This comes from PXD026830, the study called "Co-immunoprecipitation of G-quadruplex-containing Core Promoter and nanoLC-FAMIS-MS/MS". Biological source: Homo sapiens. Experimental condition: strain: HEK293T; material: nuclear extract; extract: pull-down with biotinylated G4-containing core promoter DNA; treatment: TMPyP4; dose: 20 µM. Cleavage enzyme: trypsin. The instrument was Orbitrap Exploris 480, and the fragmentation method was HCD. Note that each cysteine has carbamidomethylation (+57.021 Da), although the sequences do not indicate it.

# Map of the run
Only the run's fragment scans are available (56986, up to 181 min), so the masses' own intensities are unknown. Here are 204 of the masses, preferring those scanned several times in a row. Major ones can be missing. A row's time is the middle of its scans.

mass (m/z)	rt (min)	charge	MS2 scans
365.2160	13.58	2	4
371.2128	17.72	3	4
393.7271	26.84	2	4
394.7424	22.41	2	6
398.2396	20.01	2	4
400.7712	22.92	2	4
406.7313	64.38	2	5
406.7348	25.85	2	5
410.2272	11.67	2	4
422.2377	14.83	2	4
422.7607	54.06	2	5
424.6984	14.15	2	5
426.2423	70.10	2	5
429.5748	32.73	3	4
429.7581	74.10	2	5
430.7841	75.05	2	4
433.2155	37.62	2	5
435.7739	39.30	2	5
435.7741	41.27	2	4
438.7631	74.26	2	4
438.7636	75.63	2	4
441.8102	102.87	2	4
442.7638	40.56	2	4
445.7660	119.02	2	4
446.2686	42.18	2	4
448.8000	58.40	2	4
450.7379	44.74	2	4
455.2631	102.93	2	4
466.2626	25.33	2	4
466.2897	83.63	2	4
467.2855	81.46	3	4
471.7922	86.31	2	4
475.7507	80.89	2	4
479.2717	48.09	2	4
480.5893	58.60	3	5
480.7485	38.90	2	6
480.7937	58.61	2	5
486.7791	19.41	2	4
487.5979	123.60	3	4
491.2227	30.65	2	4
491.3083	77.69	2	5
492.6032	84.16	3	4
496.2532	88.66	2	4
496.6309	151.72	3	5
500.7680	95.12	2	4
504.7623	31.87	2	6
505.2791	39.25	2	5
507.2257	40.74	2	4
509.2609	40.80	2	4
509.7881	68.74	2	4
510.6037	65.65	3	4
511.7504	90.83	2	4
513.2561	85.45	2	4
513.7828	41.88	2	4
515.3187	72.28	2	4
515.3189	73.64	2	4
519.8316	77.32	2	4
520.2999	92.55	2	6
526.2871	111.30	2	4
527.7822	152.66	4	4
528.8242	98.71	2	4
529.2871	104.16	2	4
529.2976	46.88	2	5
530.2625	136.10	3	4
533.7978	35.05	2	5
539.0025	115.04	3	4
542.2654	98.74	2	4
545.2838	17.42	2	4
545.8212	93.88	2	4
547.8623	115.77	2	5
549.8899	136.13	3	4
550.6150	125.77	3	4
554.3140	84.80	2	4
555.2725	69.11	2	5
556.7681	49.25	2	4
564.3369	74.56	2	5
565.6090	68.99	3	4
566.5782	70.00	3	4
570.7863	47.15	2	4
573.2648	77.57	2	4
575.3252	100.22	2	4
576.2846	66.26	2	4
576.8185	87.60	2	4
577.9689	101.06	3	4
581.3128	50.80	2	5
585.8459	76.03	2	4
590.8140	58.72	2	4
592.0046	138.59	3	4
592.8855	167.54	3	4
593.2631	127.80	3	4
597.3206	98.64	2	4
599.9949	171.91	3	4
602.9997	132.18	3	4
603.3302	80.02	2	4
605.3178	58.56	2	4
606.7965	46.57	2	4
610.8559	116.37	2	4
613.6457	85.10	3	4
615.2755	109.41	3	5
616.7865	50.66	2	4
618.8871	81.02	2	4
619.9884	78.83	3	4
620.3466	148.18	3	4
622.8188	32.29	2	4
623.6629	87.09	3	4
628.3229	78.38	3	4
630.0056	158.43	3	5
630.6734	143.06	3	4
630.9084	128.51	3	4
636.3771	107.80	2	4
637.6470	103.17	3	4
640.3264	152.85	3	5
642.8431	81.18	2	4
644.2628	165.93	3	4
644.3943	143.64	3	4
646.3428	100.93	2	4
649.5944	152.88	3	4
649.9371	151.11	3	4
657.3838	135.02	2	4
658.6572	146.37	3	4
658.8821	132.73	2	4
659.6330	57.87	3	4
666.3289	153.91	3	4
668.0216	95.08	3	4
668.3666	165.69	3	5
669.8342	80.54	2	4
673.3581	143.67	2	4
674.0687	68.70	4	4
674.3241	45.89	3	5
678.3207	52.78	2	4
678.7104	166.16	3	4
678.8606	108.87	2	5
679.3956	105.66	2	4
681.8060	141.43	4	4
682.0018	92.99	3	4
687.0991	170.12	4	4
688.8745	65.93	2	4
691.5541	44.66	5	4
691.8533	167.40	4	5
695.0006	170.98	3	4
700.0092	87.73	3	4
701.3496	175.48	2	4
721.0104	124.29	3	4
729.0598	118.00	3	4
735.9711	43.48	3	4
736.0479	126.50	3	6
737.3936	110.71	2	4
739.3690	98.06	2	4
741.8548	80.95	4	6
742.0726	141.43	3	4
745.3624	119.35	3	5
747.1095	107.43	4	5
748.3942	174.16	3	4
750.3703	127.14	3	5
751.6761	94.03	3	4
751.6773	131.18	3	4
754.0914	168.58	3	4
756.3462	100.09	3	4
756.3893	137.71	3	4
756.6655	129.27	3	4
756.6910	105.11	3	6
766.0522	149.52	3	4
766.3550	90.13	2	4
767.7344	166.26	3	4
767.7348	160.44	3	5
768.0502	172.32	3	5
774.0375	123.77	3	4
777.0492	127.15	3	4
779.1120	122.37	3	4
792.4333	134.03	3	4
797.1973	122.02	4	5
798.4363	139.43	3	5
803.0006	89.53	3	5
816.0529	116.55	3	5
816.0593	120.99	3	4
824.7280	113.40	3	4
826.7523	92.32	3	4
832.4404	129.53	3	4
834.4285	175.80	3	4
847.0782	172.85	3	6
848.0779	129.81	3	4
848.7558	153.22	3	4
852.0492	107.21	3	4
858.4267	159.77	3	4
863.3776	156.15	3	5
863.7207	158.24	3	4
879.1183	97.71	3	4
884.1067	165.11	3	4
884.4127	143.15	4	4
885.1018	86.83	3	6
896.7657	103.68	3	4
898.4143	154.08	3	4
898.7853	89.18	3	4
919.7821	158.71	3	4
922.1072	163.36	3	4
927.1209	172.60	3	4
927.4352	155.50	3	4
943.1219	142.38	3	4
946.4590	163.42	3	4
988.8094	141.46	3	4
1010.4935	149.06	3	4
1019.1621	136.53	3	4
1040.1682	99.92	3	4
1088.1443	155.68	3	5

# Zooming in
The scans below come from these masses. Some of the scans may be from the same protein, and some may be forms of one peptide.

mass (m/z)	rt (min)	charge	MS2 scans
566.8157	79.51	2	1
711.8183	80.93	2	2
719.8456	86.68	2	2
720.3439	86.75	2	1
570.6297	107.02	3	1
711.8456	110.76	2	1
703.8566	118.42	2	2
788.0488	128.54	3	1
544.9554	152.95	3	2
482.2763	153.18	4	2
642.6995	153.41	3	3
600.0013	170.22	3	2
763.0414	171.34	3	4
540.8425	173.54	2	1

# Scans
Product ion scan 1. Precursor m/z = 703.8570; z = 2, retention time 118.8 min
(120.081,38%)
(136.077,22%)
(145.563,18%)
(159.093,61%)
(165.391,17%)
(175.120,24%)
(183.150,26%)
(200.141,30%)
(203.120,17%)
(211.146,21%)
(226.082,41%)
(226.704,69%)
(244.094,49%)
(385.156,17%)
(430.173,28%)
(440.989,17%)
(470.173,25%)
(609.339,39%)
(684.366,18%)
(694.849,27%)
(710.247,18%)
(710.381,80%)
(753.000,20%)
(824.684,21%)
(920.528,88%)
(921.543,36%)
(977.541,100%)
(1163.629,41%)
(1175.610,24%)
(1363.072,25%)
Fragment assignments:
mz,ion
175.120,y1 +R
609.339,y5
710.381,y6 +T
920.528,y8 +PI
977.541,y9 +G
1163.629,y10 +W
244.094,b2 +QD
430.173,b3 +W
226.082,b2-H2O
470.173,b4-NH3
694.849,precursor-H2O 2+
183.150,internal PI-CO
211.146,internal PI
120.081,immonium F
159.093,immonium W
Sequence: QDWGPITSISFR, almost certain
From: WD repeat-containing protein 36 (WDR36, Q8NI36)

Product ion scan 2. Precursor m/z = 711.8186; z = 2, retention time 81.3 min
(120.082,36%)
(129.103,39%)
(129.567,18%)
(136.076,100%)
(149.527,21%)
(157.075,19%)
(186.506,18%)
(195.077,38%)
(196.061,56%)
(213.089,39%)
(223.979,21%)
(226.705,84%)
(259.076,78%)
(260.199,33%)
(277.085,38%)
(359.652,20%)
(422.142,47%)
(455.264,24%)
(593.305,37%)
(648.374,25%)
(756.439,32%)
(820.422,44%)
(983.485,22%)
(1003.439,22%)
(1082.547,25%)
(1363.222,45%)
Fragment assignments:
mz,ion
260.199,y2 +LK
593.305,y5 +AM[Oxidation]D
820.422,y7 +NI
983.485,y8 +Y
277.085,b2 +EM[Oxidation]
129.103,y1-H2O
1082.547,y9-CH4SO
213.089,b2-CH4SO
259.076,b2-H2O
422.142,b3-H2O
136.076,immonium Y
Sequence: EM[Oxidation]YYNIAM[Oxidation]DLK, almost certain
From: Nucleolar protein 8 (NOL8, Q76FK4)

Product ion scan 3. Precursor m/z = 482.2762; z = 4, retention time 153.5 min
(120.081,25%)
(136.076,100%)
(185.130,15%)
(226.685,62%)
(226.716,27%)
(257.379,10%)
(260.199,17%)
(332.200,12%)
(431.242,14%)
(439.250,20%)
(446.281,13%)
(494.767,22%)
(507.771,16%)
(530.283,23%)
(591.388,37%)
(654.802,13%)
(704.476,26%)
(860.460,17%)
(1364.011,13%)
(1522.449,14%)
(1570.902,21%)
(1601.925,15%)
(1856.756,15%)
Fragment assignments:
mz,ion
260.199,y2 +LK
591.388,y5 +ALF
704.476,y6 +L
860.460,b7
494.767,b8 2+ +Q
530.283,b9 2+ +A
185.130,internal LA
332.200,internal ALF
120.081,immonium F
136.076,immonium Y
Sequence: KRDFELAQAYLALFLK, highly likely
From: WD repeat-containing protein 36 (WDR36, Q8NI36)

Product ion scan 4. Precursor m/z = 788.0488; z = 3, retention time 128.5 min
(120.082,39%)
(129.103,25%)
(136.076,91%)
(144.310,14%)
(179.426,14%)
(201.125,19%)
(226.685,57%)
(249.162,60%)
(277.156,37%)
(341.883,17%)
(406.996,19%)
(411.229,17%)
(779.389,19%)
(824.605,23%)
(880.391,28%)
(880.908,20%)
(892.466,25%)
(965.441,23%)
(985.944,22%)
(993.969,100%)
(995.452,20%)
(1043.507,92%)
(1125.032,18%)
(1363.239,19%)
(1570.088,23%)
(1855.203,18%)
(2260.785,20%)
Fragment assignments:
mz,ion
779.389,y6
892.466,y7 +L
880.391,y15 2+
965.441,y17 2+ +GL
993.969,y18 2+ +G
1043.507,y19 2+ +V
1125.032,y20 2+ +Y
277.156,b2 +LY
249.162,a2
201.125,internal LS
120.082,immonium F
136.076,immonium Y
Sequence: LYVGGLSQDISEADLQNQFSR + a sodium ion in place of a proton (+21.982 Da) (site open), about even
From: Nucleolar protein 8 (NOL8, Q76FK4), if the peptide is right

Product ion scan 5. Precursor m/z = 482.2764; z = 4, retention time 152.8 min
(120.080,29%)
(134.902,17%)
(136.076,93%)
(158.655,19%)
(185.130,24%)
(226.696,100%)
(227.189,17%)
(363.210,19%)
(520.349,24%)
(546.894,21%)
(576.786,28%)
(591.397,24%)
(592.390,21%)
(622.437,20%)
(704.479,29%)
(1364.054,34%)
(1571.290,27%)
Fragment assignments:
mz,ion
520.349,y4
591.397,y5 +A
704.479,y6 +L
120.080,immonium F
136.076,immonium Y
Sequence: KRDFELAQAYLALFLK, about even
From: WD repeat-containing protein 36 (WDR36, Q8NI36), if the peptide is right

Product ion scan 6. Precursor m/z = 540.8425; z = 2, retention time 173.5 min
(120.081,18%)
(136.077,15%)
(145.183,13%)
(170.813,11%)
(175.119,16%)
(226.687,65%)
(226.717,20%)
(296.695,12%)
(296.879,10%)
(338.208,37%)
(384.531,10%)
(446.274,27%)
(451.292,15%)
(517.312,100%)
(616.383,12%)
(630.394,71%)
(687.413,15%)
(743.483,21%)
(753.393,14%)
Fragment assignments:
mz,ion
175.119,y1 +R
446.274,y4 +GLT
517.312,y5 +A
630.394,y6 +I
743.483,y7 +L
338.208,b3 +[Gln->pyro-Glu]-QLL
451.292,b4 +L
Sequence: [Gln->pyro-Glu]-QLLLIAGLTR, almost certain
From: Cell division cycle protein 23 homolog (CDC23, Q9UJX2)

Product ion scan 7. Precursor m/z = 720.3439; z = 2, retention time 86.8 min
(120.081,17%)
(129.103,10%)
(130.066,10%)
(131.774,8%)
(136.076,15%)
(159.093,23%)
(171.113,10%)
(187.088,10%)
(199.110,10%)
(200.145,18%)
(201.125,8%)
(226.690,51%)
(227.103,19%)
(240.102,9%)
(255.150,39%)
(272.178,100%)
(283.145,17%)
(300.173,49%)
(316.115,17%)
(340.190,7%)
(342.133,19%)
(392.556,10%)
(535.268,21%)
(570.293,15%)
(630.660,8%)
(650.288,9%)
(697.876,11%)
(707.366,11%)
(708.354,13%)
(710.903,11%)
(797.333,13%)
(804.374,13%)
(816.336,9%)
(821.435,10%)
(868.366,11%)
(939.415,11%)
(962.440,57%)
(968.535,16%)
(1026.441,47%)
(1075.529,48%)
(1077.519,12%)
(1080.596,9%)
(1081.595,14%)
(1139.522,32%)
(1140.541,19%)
Fragment assignments:
mz,ion
535.268,y4
650.288,y5 +D
797.333,y6 +M[Oxidation]
868.366,y7 +A
939.415,y8 +A
1026.441,y9 +S
1139.522,y10 +I
300.173,b2 +WL
804.374,y7-CH4SO
962.440,y9-CH4SO
1075.529,y10-CH4SO
272.178,a2
159.093,immonium W
Sequence: WLISAAM[Oxidation]DCSIR via the M+1 peak, almost certain
From: WD repeat-containing protein 36 (WDR36, Q8NI36)

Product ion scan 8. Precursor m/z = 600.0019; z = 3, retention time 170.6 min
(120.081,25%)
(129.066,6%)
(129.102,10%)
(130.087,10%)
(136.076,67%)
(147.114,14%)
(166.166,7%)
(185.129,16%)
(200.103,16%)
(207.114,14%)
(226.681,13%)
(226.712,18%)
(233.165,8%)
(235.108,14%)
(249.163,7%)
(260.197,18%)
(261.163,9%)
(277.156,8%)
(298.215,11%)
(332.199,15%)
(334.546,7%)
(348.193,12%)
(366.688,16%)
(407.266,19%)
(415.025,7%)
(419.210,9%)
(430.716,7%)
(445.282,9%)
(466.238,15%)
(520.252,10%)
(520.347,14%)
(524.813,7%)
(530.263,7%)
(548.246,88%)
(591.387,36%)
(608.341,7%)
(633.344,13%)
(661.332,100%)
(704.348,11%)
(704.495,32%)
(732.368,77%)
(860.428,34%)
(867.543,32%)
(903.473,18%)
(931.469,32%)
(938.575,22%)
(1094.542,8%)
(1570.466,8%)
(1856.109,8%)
Against scan 3, the neutral mass is about 128.09 Da lighter. The peaks in common include scan 3's y2 and y5. Moved by the same mass, divided by the ion's charge: scan 3's b7 to 732.368 (b6 here), b8 2+ to 430.716 (b7 2+ here), b9 2+ to 466.238 (b8 2+ here).
Fragment assignments:
mz,ion
147.114,y1 +K
260.197,y2 +L
407.266,y3 +F
520.347,y4 +L
591.387,y5 +A
867.543,y7 +YL
938.575,y8 +A
419.210,b3 +RDF
548.246,b4 +E
661.332,b5 +L
732.368,b6 +A
366.688,b6 2+
860.428,b7 +Q
430.716,b7 2+
931.469,b8 +A
466.238,b8 2+
1094.542,b9 +Y
129.102,y1-H2O
130.087,y1-NH3
520.252,a4
903.473,a8
185.129,internal LA
200.103,internal AQ
207.114,internal AY-CO
233.165,internal LF-CO
235.108,internal AY
261.163,internal LF
277.156,internal YL
298.215,internal LAL
332.199,internal ALF
348.193,internal AYL
445.282,internal LALF
120.081,immonium F
136.076,immonium Y
Sequence: RDFELAQAYLALFLK, almost certain
From: WD repeat-containing protein 36 (WDR36, Q8NI36)

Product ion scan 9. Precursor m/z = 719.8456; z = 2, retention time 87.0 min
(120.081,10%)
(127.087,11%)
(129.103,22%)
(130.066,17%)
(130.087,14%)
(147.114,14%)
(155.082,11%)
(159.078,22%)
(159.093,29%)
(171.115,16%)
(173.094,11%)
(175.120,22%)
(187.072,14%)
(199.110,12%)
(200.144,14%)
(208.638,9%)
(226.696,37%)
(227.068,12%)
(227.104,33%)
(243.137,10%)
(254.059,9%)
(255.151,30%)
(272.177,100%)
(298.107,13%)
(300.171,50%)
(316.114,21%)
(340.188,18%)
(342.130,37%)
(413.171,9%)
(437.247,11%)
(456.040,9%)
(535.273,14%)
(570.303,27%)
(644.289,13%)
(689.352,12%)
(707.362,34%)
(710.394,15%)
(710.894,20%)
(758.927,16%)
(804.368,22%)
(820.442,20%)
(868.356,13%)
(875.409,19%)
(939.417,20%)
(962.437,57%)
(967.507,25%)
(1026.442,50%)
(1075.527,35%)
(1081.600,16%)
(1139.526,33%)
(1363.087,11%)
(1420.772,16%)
Fragment assignments:
mz,ion
175.120,y1 +R
535.273,y4 +CSI
868.356,y7 +AM[Oxidation]D
939.417,y8 +A
1026.442,y9 +S
1139.526,y10 +I
300.171,b2 +WL
804.368,y7-CH4SO
875.409,y8-CH4SO
962.437,y9-CH4SO
1075.527,y10-CH4SO
272.177,a2
159.093,immonium W
Sequence: WLISAAM[Oxidation]DCSIR, almost certain
From: WD repeat-containing protein 36 (WDR36, Q8NI36)

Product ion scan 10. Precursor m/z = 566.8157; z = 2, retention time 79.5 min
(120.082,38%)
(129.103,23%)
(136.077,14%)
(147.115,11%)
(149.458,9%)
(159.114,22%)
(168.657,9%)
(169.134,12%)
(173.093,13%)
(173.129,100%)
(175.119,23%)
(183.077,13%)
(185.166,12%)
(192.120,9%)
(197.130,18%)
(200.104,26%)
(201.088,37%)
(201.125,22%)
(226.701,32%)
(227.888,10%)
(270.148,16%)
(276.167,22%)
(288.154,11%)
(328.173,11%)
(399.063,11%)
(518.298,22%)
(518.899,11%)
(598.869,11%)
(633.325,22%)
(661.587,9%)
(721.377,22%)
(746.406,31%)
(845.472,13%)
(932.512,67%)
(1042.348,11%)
Fragment assignments:
mz,ion
175.119,y1 +R
276.167,y2 +T
518.298,y4 +IE
633.325,y5 +D
746.406,y6 +L
845.472,y7 +V
932.512,y8 +S
201.125,b2 +SI
288.154,b3 +S
270.148,b3-H2O
173.129,a2
Sequence: SISVLDIETR, almost certain
From: WD repeat-containing protein 36 (WDR36, Q8NI36)

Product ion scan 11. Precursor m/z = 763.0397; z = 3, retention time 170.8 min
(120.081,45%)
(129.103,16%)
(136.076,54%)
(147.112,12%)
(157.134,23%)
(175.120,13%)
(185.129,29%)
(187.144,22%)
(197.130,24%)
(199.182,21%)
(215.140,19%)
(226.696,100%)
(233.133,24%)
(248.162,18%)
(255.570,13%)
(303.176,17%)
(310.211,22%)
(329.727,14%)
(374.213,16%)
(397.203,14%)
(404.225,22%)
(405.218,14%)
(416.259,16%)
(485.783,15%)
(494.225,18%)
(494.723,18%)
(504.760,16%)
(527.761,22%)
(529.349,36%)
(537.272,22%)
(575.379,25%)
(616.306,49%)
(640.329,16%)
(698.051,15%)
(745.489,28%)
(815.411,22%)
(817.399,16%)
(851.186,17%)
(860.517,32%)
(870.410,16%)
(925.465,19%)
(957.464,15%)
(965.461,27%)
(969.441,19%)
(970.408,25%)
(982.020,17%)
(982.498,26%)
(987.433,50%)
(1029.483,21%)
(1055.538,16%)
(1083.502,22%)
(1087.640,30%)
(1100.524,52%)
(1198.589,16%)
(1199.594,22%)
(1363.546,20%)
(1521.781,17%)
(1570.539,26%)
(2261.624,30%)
Fragment assignments: no ion series assigned
Sequence: unidentified

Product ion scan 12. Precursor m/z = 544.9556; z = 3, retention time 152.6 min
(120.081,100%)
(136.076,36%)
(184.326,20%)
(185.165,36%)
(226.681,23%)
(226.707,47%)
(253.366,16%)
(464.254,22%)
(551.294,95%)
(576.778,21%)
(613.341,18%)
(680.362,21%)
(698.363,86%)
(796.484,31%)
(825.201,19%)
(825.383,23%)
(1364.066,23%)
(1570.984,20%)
Fragment assignments:
mz,ion
464.254,y4
551.294,y5 +S
698.363,y6 +F
680.362,y6-H2O
185.165,a2
120.081,immonium F
136.076,immonium Y
Sequence: LVFAAYGNVFSAFAR, about even
From: WD repeat-containing protein 36 (WDR36, Q8NI36), if the peptide is right

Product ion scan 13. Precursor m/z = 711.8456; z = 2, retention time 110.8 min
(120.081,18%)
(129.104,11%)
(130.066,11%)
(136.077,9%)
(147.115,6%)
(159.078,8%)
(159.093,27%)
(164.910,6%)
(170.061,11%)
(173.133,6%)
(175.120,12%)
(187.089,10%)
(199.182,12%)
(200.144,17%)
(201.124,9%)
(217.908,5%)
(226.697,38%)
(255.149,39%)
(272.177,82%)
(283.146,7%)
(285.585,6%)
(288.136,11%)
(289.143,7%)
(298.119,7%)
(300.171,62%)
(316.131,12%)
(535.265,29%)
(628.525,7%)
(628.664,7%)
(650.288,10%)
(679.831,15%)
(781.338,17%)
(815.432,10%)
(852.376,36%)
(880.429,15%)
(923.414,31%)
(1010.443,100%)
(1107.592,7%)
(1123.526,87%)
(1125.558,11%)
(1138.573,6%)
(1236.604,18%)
Relative to scan 9, the neutral mass is about 16.00 Da lighter. Shared peaks include that scan's b2, y1 and y4. Shifted by that mass: scan 9's y8 to 923.414, y9 to 1010.443, y10 to 1123.526.
Fragment assignments:
mz,ion
175.120,y1 +R
535.265,y4 +CSI
650.288,y5 +D
781.338,y6 +M
852.376,y7 +A
923.414,y8 +A
1010.443,y9 +S
1123.526,y10 +I
1236.604,y11 +L
300.171,b2 +WL
272.177,a2
159.078,internal SA
201.124,internal IS
159.093,immonium W
Sequence: WLISAAMDCSIR, almost certain
From: WD repeat-containing protein 36 (WDR36, Q8NI36)

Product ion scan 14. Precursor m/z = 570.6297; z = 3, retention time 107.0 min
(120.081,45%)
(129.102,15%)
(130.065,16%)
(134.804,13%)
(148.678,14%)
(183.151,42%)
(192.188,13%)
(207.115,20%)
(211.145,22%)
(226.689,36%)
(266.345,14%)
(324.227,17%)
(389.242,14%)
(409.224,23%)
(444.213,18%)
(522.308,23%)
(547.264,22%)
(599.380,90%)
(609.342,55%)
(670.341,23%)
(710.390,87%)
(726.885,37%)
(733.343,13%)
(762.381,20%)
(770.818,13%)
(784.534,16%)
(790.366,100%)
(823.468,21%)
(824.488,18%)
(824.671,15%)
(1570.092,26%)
Against scan 1, the neutral mass is about 303.17 Da heavier. The peaks in common include that scan's y5 and y6. Moved by the same mass: scan 1's b2 to 547.264 (b4 here), b3 to 733.343 (b5 here).
Fragment assignments:
mz,ion
409.224,y3 +SFR
522.308,y4 +I
609.342,y5 +S
710.390,y6 +T
823.468,y7 +I
547.264,b4
733.343,b5 +W
790.366,b6 +G
444.213,b7 2+ +P
183.151,internal PI-CO
211.145,internal PI
120.081,immonium F
Sequence: FRQDWGPITSISFR, almost certain
From: WD repeat-containing protein 36 (WDR36, Q8NI36)

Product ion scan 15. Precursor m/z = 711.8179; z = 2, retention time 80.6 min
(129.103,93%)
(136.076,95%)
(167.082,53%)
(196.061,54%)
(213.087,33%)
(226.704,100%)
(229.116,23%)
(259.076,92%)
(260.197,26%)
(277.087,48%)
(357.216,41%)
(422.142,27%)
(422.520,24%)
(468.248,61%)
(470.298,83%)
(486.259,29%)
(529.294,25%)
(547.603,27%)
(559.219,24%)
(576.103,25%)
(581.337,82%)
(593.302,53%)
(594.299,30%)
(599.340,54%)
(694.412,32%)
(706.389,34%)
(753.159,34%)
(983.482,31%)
The same precursor as scan 2. Recurring here: that scan's b2, y2, y5 and y8.
Fragment assignments:
mz,ion
260.197,y2 +LK
593.302,y5 +AM[Oxidation]D
706.389,y6 +I
983.482,y8 +YN
277.087,b2 +EM[Oxidation]
129.103,y1-H2O
357.216,y3-H2O
213.087,b2-CH4SO
259.076,b2-H2O
422.142,b3-H2O
136.076,immonium Y
Sequence: EM[Oxidation]YYNIAM[Oxidation]DLK, almost certain
From: Nucleolar protein 8 (NOL8, Q76FK4)

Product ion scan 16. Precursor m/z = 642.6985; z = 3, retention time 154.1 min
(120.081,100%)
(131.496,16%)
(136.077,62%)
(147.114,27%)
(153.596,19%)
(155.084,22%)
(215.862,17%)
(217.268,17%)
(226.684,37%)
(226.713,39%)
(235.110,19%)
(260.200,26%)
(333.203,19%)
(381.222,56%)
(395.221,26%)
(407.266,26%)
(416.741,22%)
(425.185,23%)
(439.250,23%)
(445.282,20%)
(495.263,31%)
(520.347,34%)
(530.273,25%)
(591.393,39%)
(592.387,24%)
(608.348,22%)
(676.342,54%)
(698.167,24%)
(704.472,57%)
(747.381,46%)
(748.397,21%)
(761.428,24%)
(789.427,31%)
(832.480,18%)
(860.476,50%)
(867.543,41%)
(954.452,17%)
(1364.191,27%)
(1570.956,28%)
Same neutral mass as scan 3, in a different charge state. Recurring here: scan 3's b7, b9 2+, y2, y5 and y6.
Fragment assignments:
mz,ion
147.114,y1 +K
260.200,y2 +L
407.266,y3 +F
520.347,y4 +L
591.393,y5 +A
704.472,y6 +L
867.543,y7 +Y
676.342,b5
789.427,b6 +L
395.221,b6 2+
860.476,b7 +A
530.273,b9 2+ +QA
235.110,internal AY
445.282,internal LALF
120.081,immonium F
136.077,immonium Y
Sequence: KRDFELAQAYLALFLK, almost certain
From: WD repeat-containing protein 36 (WDR36, Q8NI36)

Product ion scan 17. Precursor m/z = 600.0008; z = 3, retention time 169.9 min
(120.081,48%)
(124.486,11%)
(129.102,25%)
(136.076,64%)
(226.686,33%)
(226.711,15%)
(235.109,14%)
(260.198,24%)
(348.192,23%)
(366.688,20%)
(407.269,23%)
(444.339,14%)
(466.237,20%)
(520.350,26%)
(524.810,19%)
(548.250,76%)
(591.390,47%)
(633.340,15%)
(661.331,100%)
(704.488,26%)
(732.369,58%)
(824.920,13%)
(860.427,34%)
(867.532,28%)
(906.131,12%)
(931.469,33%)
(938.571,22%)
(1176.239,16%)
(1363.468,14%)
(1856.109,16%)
The same precursor as scan 8. Shared peaks include that scan's b8, b8 2+, y2, y3, y4, y5, y7 and y8.
Fragment assignments:
mz,ion
260.198,y2 +LK
407.269,y3 +F
520.350,y4 +L
591.390,y5 +A
867.532,y7 +YL
938.571,y8 +A
548.250,b4
661.331,b5 +L
732.369,b6 +A
366.688,b6 2+
860.427,b7 +Q
931.469,b8 +A
466.237,b8 2+
129.102,y1-H2O
633.340,a5
235.109,internal AY
348.192,internal AYL
120.081,immonium F
136.076,immonium Y
Sequence: RDFELAQAYLALFLK, almost certain
From: WD repeat-containing protein 36 (WDR36, Q8NI36)

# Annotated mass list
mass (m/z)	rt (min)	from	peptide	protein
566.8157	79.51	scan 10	SISVLDIETR	WDR36
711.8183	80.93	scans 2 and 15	EM[Oxidation]YYNIAM[Oxidation]DLK	NOL8
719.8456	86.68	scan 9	WLISAAM[Oxidation]DCSIR	WDR36
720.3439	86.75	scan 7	WLISAAM[Oxidation]DCSIR via the M+1 peak	WDR36
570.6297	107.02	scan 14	FRQDWGPITSISFR	WDR36
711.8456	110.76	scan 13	WLISAAMDCSIR	WDR36
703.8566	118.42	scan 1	QDWGPITSISFR	WDR36
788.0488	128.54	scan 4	LYVGGLSQDISEADLQNQFSR and a sodium ion in place of a proton (+21.982 Da), position not fixed by the fragments (only a guess)	NOL8, if the peptide is right
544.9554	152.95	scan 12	LVFAAYGNVFSAFAR (uncertain)	WDR36, if the peptide is right
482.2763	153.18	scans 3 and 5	KRDFELAQAYLALFLK	WDR36
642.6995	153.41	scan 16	KRDFELAQAYLALFLK	WDR36
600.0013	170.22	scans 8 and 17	RDFELAQAYLALFLK	WDR36
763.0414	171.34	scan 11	no label	-
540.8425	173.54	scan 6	[Gln->pyro-Glu]-QLLLIAGLTR	CDC23

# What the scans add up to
- Scans 1, 3, 7, 8, 9, 10, 13, 14, 16 and 17: 6 peptides of WD repeat-containing protein 36 (WDR36, Q8NI36). These scans cover residues 229-242, 547-556, 580-591 and 831-846 of its 895 residues. Scans 5 and 12 may belong here too.